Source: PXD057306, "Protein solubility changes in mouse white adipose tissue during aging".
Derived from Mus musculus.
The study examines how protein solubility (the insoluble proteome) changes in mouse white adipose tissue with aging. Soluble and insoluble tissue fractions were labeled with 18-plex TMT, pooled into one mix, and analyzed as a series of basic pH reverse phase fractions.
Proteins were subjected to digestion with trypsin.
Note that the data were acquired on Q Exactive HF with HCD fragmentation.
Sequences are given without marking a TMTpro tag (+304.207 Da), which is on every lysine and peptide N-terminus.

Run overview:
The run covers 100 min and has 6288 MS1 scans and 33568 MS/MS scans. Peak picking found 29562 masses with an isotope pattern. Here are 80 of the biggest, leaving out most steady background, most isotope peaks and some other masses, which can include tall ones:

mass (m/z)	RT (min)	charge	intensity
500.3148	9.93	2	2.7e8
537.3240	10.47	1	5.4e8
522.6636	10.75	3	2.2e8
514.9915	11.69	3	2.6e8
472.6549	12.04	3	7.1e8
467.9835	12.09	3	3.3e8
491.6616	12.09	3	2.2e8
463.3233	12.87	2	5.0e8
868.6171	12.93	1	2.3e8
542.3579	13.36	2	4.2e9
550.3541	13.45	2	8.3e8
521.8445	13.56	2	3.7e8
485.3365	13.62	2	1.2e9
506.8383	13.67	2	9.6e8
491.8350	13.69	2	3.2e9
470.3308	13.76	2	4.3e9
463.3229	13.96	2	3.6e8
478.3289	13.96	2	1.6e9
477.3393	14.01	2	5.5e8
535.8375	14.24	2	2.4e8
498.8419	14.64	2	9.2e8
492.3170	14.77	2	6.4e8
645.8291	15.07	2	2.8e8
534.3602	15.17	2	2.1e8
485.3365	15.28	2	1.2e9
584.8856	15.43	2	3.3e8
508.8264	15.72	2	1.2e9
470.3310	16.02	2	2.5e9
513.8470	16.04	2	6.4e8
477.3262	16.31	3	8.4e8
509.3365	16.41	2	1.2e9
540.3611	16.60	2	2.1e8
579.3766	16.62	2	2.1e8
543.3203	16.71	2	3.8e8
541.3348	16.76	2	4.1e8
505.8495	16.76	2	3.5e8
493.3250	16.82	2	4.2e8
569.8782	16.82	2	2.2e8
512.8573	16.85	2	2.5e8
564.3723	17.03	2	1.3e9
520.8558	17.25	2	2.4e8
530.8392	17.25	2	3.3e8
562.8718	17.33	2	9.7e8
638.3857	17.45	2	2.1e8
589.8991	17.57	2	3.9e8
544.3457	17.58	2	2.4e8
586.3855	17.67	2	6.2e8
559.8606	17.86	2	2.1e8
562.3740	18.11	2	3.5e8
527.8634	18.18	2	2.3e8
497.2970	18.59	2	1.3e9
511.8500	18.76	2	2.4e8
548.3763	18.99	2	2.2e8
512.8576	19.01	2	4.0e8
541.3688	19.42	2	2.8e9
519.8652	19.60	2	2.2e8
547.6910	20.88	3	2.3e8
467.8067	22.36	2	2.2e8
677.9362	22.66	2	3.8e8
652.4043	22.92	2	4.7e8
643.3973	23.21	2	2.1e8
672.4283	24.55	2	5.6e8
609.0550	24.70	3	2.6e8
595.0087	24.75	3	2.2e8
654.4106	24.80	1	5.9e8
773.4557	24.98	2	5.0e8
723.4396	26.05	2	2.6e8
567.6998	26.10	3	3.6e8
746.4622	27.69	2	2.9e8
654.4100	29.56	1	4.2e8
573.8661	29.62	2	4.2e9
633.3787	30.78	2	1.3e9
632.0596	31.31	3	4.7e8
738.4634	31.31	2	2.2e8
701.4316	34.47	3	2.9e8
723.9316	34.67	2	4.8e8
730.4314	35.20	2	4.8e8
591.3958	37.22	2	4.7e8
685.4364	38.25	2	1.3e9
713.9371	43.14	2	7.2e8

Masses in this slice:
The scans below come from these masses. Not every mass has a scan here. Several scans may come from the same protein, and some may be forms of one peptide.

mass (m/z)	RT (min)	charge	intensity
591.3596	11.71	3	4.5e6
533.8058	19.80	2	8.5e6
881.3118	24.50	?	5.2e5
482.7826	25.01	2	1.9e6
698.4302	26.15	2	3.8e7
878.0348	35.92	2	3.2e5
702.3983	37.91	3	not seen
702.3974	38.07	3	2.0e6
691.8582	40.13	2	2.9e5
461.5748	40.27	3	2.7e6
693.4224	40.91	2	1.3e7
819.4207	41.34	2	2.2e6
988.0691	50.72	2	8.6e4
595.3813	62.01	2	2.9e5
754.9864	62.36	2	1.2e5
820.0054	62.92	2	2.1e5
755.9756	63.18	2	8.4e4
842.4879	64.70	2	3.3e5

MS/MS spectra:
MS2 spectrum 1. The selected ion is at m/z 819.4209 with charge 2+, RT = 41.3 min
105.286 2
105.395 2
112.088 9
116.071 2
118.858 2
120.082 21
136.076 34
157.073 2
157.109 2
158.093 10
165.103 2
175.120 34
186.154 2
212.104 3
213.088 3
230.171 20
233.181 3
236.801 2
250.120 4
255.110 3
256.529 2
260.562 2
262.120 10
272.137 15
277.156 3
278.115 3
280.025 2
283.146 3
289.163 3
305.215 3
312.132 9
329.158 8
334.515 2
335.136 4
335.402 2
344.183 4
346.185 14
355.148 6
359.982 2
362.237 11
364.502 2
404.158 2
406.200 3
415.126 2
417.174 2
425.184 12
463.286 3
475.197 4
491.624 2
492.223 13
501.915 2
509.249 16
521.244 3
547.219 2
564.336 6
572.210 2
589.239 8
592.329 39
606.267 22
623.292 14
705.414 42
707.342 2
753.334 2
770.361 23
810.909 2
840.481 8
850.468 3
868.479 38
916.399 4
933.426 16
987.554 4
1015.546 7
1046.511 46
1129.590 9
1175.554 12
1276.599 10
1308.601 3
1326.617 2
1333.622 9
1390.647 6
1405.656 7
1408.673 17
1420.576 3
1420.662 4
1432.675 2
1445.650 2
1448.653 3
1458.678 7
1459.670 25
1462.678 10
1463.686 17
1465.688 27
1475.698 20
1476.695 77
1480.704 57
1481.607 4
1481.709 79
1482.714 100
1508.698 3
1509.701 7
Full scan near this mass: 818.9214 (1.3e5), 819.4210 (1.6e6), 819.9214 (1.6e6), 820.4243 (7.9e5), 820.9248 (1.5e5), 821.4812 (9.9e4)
ID: GTELYFNYGNR - high
What each peak is:
175.120 → y1
289.163 → y2
346.185 → y3
509.249 → y4
623.292 → y5
770.361 → y6
933.426 → y7
1046.511 → y8
1175.554 → y9
1276.599 → y10
362.237 → b1
463.286 → b2
592.329 → b3
705.414 → b4
868.479 → b5
1015.546 → b6
1129.590 → b7
157.109 → y1-H2O
158.093 → y1-NH3
272.137 → y2-NH3
329.158 → y3-NH3
492.223 → y4-NH3
606.267 → y5-NH3
753.334 → y6-NH3
916.399 → y7-NH3
850.468 → b5-H2O
564.336 → a3
840.481 → a5
987.554 → a6
810.909 → precursor-NH3++
250.120 → int(NY-CO)
262.120 → int(FN)
277.156 → int(LY)
278.115 → int(NY)
335.136 → int(NYG)
344.183 → int(TEL)
406.200 → int(ELY)
425.184 → int(YFN)
112.088 → imm. R-NH3
120.082 → imm. F
136.076 → imm. Y
305.215 → whole tag

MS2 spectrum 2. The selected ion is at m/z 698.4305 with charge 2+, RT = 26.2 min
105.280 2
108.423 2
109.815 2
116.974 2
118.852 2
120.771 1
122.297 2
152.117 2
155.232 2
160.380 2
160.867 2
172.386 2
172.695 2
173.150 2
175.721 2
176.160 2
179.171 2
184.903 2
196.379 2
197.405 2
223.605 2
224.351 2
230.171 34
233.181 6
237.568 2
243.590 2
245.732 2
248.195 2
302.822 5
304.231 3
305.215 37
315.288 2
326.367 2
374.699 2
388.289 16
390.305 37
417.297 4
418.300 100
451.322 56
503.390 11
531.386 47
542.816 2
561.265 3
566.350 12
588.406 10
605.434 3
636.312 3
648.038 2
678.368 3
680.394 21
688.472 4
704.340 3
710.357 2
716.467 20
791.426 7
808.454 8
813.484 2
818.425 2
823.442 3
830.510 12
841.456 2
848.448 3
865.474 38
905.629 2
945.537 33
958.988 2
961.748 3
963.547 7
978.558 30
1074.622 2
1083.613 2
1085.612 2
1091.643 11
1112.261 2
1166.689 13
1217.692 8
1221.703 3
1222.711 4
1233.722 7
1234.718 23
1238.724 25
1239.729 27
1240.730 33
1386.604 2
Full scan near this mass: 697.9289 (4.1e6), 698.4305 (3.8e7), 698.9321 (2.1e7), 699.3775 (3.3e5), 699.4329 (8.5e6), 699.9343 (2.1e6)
ID: LIGQNDK - high
What each peak is:
451.322 → y1
566.350 → y2
680.394 → y3
808.454 → y4
865.474 → y5
978.558 → y6
418.300 → b1
531.386 → b2
588.406 → b3
716.467 → b4
830.510 → b5
945.537 → b6
791.426 → y4-NH3
848.448 → y5-NH3
813.484 → b5-NH3
390.305 → a1
503.390 → a2
688.472 → a4
305.215 → whole tag

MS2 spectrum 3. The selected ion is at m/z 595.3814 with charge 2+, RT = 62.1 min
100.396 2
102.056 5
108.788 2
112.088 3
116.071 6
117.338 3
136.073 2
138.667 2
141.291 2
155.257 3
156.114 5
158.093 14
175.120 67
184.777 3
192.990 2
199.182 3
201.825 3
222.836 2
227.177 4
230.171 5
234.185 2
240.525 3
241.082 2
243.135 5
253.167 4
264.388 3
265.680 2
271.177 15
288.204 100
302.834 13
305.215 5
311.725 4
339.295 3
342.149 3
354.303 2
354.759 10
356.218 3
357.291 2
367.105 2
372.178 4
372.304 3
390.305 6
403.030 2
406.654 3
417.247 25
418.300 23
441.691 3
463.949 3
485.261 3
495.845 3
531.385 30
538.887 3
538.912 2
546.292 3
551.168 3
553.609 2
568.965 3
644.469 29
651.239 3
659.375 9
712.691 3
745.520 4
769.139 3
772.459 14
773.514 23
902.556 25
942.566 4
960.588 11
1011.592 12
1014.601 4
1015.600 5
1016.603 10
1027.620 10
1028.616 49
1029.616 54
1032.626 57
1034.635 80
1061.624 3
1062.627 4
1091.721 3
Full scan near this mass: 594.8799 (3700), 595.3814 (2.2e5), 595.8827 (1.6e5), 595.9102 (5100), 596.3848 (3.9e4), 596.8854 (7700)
ID: LLIEELR - fairly high / LILEELR - very low
What each peak is under the best match:
175.120 → y1
288.204 → y2
417.247 → y3
546.292 → y4
659.375 → y5
772.459 → y6
418.300 → b1
531.385 → b2
644.469 → b3
773.514 → b4
902.556 → b5
158.093 → y1-NH3
271.177 → y2-NH3
390.305 → a1
745.520 → a4
199.182 → int(LI-CO)
227.177 → int(LI)
243.135 → int(IE)
356.218 → int(LIE)
372.178 → int(IEE)
485.261 → int(LIEE)
102.056 → imm. E
112.088 → imm. R-NH3
305.215 → whole tag

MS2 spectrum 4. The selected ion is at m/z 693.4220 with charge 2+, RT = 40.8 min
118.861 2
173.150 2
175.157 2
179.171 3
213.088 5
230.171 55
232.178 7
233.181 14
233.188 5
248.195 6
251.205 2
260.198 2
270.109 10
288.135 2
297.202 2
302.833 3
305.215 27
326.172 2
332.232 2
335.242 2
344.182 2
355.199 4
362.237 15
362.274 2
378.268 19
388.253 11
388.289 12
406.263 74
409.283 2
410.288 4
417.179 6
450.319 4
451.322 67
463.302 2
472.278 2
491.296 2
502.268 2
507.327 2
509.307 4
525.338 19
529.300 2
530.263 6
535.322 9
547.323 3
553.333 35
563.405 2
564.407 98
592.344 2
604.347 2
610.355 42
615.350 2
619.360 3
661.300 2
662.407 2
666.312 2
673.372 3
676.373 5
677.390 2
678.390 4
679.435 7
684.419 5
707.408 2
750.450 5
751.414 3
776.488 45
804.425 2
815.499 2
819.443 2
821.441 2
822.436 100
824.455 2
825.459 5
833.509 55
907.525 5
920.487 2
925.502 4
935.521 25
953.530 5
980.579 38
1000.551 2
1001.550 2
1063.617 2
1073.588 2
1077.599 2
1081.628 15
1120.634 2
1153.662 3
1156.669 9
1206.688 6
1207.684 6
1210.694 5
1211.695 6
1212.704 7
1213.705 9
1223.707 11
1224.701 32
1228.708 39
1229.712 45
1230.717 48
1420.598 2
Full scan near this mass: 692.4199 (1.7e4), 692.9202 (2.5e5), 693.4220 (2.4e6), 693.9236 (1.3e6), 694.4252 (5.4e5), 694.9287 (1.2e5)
ID: TFGPDLK - high
What each peak is:
451.322 → y1
564.407 → y2
679.435 → y3
776.488 → y4
833.509 → y5
980.579 → y6
406.263 → b1
553.333 → b2
610.355 → b3
707.408 → b4
822.436 → b5
935.521 → b6
662.407 → y3-NH3
815.499 → y5-H2O
535.322 → b2-H2O
592.344 → b3-H2O
804.425 → b5-H2O
378.268 → a1
525.338 → a2
907.525 → a6
684.419 → precursor-H2O++
213.088 → int(PD)
270.109 → int(GPD)
326.172 → int(PDL)
417.179 → int(FGPD)
305.215 → whole tag

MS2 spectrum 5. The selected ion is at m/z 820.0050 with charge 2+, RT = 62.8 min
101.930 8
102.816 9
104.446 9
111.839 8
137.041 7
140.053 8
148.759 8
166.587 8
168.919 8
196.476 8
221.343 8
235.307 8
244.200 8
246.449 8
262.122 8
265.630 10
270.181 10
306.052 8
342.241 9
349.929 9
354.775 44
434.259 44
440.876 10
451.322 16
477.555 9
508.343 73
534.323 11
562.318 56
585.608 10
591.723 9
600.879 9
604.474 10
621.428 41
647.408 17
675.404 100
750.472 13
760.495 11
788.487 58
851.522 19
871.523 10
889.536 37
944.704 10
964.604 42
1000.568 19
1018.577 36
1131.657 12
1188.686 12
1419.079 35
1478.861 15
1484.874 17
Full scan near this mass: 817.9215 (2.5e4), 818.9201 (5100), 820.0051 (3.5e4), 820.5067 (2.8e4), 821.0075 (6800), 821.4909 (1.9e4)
ID: EQLLTELGK - high
What each peak is:
451.322 → y1
508.343 → y2
621.428 → y3
750.472 → y4
851.522 → y5
964.604 → y6
434.259 → b1
562.318 → b2
675.404 → b3
788.487 → b4
889.536 → b5
1018.577 → b6
1131.657 → b7
1188.686 → b8
871.523 → b5-H2O
1000.568 → b6-H2O
534.323 → a2
647.408 → a3
760.495 → a4

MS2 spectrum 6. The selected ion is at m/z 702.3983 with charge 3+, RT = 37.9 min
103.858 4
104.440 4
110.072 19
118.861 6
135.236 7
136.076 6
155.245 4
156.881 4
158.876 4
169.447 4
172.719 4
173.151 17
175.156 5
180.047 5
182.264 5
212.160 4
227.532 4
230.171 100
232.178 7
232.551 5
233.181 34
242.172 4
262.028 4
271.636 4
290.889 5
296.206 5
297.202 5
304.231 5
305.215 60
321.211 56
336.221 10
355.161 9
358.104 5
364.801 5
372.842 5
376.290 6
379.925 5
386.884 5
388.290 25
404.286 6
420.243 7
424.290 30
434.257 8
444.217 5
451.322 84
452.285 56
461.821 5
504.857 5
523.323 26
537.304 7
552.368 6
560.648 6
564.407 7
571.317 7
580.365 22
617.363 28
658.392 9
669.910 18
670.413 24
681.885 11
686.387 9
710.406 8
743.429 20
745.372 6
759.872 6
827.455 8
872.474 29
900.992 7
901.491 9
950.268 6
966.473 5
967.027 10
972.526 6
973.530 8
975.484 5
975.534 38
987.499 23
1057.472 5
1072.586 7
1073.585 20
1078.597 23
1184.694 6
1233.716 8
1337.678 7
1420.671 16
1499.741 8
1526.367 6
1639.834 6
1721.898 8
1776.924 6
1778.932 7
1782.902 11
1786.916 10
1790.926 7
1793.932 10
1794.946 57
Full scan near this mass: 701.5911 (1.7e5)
ID: FAYKDEYEK - high
What each peak is:
451.322 → y1
580.365 → y2
743.429 → y3
872.474 → y4
987.499 → y5
710.406 → y6++
827.455 → y8++
452.285 → b1
523.323 → b2
686.387 → b3
1233.716 → b5
617.363 → b5++
681.885 → b6++
424.290 → a1
658.392 → a3
136.076 → imm. Y
305.215 → whole tag

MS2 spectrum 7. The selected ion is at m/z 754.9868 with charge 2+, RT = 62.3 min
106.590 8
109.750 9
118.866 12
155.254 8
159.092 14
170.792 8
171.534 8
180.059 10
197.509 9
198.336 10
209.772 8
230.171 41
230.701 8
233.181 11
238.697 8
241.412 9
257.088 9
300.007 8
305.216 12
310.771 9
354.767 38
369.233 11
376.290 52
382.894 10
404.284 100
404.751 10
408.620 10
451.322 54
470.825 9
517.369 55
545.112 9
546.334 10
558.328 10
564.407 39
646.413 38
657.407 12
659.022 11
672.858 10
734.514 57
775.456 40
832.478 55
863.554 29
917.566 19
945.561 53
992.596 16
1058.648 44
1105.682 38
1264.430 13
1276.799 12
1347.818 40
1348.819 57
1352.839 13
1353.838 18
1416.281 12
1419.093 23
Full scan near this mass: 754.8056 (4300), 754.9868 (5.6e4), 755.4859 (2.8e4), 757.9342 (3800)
ID: VLEEGLLK - high
What each peak is:
451.322 → y1
564.407 → y2
734.514 → y4
863.554 → y5
992.596 → y6
1105.682 → y7
404.284 → b1
517.369 → b2
646.413 → b3
775.456 → b4
832.478 → b5
945.561 → b6
1058.648 → b7
376.290 → a1
917.566 → a6
305.216 → whole tag

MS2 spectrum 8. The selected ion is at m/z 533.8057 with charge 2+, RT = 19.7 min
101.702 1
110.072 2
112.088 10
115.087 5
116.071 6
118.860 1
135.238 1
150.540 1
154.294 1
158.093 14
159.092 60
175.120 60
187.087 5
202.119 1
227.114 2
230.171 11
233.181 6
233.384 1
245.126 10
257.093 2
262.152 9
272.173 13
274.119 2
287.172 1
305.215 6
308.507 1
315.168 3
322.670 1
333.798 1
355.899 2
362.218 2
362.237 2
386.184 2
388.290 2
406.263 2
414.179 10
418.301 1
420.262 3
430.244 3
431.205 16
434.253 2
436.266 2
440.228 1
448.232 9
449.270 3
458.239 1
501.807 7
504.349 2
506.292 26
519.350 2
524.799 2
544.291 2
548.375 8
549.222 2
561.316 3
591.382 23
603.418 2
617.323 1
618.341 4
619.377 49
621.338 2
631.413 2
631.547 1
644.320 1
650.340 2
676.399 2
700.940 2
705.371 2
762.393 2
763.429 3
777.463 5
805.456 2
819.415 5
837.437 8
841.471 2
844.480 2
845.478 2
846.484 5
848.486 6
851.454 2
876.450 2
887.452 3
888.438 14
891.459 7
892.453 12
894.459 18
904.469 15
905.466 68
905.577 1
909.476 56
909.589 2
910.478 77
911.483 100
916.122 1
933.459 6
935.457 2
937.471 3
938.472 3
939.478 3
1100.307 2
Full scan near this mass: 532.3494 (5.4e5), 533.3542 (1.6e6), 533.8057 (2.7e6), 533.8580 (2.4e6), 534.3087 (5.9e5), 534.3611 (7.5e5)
ID: GSGLWSR - high
What each peak is:
175.120 → y1
262.152 → y2
448.232 → y3
561.316 → y4
618.341 → y5
705.371 → y6
362.237 → b1
449.270 → b2
506.292 → b3
619.377 → b4
805.456 → b5
158.093 → y1-NH3
245.126 → y2-NH3
431.205 → y3-NH3
544.291 → y4-NH3
591.382 → a4
777.463 → a5
524.799 → precursor-H2O++
112.088 → imm. R-NH3
159.092 → imm. W
305.215 → whole tag

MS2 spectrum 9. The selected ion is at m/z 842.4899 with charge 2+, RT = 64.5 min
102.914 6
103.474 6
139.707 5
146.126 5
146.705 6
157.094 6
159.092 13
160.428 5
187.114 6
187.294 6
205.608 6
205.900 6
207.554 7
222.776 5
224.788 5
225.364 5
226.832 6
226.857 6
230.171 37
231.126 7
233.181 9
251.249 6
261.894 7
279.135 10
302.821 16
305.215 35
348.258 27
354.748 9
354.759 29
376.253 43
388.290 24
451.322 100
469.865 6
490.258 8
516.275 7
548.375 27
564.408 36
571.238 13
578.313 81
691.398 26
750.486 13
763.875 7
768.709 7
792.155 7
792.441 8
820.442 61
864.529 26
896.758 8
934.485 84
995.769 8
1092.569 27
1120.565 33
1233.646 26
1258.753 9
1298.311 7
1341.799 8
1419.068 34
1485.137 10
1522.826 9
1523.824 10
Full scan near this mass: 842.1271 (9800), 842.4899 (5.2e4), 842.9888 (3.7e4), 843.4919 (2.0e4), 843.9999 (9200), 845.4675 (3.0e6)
ID: ASDLENWIK - high
What each peak is:
451.322 → y1
564.408 → y2
750.486 → y3
864.529 → y4
376.253 → b1
578.313 → b3
691.398 → b4
820.442 → b5
934.485 → b6
1120.565 → b7
1233.646 → b8
348.258 → a1
792.441 → a5
1092.569 → a7
159.092 → imm. W
305.215 → whole tag

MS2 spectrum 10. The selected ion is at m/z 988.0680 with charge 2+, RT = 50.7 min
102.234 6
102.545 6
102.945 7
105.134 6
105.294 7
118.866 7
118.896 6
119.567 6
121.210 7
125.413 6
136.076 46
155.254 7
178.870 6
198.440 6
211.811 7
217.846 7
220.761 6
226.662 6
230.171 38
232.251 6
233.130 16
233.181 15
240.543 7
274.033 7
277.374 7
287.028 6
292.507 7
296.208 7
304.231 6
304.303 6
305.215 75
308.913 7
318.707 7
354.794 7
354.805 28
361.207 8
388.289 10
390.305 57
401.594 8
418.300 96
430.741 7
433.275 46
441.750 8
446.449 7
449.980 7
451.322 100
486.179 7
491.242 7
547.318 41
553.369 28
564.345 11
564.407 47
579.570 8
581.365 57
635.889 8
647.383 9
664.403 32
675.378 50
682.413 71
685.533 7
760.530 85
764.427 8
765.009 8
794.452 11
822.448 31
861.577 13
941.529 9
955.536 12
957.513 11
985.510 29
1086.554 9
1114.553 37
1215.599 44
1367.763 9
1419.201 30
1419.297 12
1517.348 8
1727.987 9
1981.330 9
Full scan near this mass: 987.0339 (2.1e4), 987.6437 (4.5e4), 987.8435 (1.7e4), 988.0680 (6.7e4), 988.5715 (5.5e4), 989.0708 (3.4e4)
ID: QNQFYETPVIK - high
What each peak is:
451.322 → y1
564.407 → y2
760.530 → y4
861.577 → y5
433.275 → b1
547.318 → b2
675.378 → b3
822.448 → b4
985.510 → b5
1114.553 → b6
1215.599 → b7
647.383 → a3
794.452 → a4
957.513 → a5
1086.554 → a6
136.076 → imm. Y
305.215 → whole tag

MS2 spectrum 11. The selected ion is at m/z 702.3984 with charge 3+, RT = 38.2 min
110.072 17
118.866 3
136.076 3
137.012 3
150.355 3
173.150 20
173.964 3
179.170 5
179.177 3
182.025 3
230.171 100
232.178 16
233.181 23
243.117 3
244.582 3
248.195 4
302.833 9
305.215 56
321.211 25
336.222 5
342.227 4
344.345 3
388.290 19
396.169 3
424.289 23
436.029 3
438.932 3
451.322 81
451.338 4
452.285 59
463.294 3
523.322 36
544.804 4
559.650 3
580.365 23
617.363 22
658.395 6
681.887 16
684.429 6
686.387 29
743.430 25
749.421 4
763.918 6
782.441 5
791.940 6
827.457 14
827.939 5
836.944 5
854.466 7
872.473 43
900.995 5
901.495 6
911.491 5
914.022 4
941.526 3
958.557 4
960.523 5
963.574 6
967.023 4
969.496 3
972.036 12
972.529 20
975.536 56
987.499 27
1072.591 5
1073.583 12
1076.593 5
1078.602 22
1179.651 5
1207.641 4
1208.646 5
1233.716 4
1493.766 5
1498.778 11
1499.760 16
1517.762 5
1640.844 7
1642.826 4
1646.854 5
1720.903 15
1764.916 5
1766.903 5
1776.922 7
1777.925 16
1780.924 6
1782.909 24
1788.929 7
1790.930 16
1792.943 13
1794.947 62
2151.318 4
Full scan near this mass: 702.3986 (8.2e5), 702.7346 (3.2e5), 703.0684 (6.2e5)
The same precursor as scan 6 and at about the same time. Shared peaks include that scan's b5++, b6++, y1, y2, y3, y4, y5 and y8++.
ID: FAYKDEYEK - high
What each peak is:
451.322 → y1
580.365 → y2
743.430 → y3
872.473 → y4
987.499 → y5
791.940 → y7++
827.457 → y8++
452.285 → b1
523.322 → b2
686.387 → b3
1233.716 → b5
617.363 → b5++
681.887 → b6++
827.939 → b8++
854.466 → y4-H2O
969.496 → y5-H2O
424.289 → a1
658.395 → a3
782.441 → int(AYKD)
136.076 → imm. Y
305.215 → whole tag

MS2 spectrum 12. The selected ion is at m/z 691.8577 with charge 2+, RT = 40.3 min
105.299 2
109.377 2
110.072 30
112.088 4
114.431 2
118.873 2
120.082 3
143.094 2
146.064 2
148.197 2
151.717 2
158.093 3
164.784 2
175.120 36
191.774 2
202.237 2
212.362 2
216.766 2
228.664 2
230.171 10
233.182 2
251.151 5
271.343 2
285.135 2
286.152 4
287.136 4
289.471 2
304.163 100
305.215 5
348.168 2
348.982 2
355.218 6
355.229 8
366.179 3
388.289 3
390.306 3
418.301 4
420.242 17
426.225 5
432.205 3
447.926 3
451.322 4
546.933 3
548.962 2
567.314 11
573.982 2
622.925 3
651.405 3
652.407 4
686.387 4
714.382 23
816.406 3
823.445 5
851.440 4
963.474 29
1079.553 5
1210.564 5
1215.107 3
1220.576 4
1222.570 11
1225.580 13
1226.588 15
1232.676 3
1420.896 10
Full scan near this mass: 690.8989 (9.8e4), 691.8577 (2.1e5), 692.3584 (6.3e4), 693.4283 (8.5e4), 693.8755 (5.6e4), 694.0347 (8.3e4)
ID: DFFHLDER - high
What each peak is:
175.120 → y1
304.163 → y2
816.406 → y6
963.474 → y7
420.242 → b1
567.314 → b2
714.382 → b3
851.440 → b4
426.225 → b4++
1079.553 → b6
158.093 → y1-NH3
286.152 → y2-H2O
287.136 → y2-NH3
686.387 → a3
823.445 → a4
251.151 → int(HL)
285.135 → int(FH)
366.179 → int(HLD)
432.205 → int(FFH)
110.072 → imm. H
112.088 → imm. R-NH3
120.082 → imm. F
305.215 → whole tag

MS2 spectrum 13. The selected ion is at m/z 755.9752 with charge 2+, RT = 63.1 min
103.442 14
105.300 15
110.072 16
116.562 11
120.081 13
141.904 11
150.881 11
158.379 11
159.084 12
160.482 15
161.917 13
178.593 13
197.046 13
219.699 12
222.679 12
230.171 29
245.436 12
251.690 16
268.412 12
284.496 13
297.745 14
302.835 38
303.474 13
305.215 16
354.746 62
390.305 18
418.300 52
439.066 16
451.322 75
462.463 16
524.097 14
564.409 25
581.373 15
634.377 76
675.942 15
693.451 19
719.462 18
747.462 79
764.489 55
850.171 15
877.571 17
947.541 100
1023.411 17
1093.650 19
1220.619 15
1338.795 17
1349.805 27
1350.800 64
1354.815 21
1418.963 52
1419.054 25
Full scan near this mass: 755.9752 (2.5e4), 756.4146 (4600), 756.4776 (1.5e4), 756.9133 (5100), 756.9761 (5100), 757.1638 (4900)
ID: LSEIAELK - high
What each peak is:
451.322 → y1
564.409 → y2
693.451 → y3
764.489 → y4
877.571 → y5
1093.650 → y7
418.300 → b1
634.377 → b3
747.462 → b4
947.541 → b6
390.305 → a1
719.462 → a4
305.215 → whole tag

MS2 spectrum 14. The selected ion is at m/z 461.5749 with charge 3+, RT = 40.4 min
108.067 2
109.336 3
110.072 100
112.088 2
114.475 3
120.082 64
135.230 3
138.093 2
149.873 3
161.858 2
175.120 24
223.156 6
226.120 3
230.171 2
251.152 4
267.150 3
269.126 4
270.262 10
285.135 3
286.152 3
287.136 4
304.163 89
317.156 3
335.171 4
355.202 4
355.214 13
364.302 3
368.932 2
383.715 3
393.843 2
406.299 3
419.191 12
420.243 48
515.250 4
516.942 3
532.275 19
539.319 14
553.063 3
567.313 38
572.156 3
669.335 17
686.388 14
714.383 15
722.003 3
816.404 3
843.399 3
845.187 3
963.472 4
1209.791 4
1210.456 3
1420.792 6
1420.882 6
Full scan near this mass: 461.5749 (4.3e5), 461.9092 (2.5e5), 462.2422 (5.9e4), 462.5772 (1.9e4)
Same neutral mass as scan 12, in a different charge state and at about the same time. Shared peaks include that scan's b1, b2, b3, y1, y2, y6 and y7.
ID: DFFHLDER - high
What each peak is:
175.120 → y1
304.163 → y2
419.191 → y3
532.275 → y4
669.335 → y5
335.171 → y5++
816.404 → y6
963.472 → y7
420.243 → b1
567.313 → b2
714.383 → b3
286.152 → y2-H2O
287.136 → y2-NH3
515.250 → y4-NH3
539.319 → a2
686.388 → a3
223.156 → int(HL-CO)
251.152 → int(HL)
285.135 → int(FH)
110.072 → imm. H
112.088 → imm. R-NH3
120.082 → imm. F

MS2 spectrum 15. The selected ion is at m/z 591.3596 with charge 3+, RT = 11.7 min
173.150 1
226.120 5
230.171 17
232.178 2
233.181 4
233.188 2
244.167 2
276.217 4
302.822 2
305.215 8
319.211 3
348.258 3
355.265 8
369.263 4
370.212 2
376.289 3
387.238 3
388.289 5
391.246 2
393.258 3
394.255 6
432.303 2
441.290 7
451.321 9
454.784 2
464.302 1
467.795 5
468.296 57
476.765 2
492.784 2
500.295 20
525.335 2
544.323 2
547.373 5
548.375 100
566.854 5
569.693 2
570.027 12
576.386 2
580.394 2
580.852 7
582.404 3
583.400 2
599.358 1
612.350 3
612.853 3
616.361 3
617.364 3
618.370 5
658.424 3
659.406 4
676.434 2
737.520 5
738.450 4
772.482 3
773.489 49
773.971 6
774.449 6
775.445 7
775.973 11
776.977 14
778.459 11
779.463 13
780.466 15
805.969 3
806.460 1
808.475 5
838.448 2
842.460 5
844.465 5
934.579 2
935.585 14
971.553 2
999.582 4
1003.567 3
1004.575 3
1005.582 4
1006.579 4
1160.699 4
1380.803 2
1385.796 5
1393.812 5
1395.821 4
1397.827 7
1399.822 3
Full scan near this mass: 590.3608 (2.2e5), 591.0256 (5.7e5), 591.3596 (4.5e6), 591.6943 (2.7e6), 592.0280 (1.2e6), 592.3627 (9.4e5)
ID: KM[Oxidation]DPQPK - high
What each peak is:
451.321 → y1
548.375 → y2
676.434 → y3
773.489 → y4
737.520 → b1
369.263 → b1++
999.582 → b3
500.295 → b3++
612.853 → b5++
658.424 → y3-H2O
659.406 → y3-NH3
971.553 → y6-CH4SO
935.585 → b3-CH4SO
1160.699 → b5-CH4SO
570.027 → precursor-CH4SO+++
305.215 → whole tag

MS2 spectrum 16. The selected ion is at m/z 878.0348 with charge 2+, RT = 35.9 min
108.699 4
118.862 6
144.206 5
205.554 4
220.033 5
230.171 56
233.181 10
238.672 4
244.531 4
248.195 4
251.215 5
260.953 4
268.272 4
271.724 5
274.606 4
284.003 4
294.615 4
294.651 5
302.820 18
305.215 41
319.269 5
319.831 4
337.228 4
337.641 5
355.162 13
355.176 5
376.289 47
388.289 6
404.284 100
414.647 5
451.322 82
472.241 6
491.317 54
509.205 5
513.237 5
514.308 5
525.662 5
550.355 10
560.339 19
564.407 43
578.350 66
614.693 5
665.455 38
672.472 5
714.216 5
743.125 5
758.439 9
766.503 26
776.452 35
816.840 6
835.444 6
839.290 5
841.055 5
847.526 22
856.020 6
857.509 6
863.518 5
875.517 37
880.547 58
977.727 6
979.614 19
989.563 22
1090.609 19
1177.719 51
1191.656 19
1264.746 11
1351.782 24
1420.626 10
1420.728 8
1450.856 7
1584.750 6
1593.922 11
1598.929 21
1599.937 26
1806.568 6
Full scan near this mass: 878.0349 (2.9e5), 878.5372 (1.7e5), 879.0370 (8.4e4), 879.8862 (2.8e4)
ID: VSSPTVNTTLK - high
What each peak is:
451.322 → y1
564.407 → y2
665.455 → y3
766.503 → y4
880.547 → y5
979.614 → y6
1177.719 → y8
1264.746 → y9
1351.782 → y10
404.284 → b1
491.317 → b2
578.350 → b3
776.452 → b5
875.517 → b6
989.563 → b7
1090.609 → b8
1191.656 → b9
863.518 → y5-NH3
560.339 → b3-H2O
758.439 → b5-H2O
857.509 → b6-H2O
376.289 → a1
550.355 → a3
847.526 → a6
305.215 → whole tag

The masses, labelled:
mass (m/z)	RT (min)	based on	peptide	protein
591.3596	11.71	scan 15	KM[Oxidation]DPQPK	Mrc1
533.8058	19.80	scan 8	GSGLWSR	Mrc1
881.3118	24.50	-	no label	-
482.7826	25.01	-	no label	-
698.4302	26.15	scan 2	LIGQNDK	Serpinf2
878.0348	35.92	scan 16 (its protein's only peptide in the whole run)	VSSPTVNTTLK	Klc4 (rests on one peptide)
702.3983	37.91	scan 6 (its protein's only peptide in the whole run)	FAYKDEYEK	Tmem120a (or a close relative) (rests on one peptide)
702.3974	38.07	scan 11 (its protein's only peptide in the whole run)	FAYKDEYEK	Tmem120a (or a close relative) (rests on one peptide)
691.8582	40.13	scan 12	DFFHLDER	Serpinf2
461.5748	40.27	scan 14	DFFHLDER	Serpinf2
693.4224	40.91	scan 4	TFGPDLK	Serpinf2
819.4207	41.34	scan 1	GTELYFNYGNR	Mrc1
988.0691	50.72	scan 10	QNQFYETPVIK	Hnrnpul1
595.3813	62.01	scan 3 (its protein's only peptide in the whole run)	LLIEELR	Nagk (or a close relative) (rests on one peptide)
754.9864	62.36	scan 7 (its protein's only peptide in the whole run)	VLEEGLLK	Mybbp1a (rests on one peptide)
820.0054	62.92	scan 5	EQLLTELGK	Spta1
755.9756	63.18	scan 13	LSEIAELK	Spta1
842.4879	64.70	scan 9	ASDLENWIK	Spta1

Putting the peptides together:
- Scans 1, 8 and 15: 3 peptides of Macrophage mannose receptor 1 (Mrc1, Q61830). These scans cover residues 112-122, 132-138 and 1377-1383 of its 1456 residues.
- Scans 2, 4, 12 and 14: 3 peptides of Alpha-2-antiplasmin (Serpinf2, Q61247). These scans cover residues 253-260, 455-461 and 469-475 of its 491 residues.
- Scans 5, 9 and 13: 3 peptides of Spectrin alpha chain, erythrocytic 1 (Spta1, P08032). These scans cover residues 1296-1304, 1485-1493 and 1981-1988 of its 2415 residues.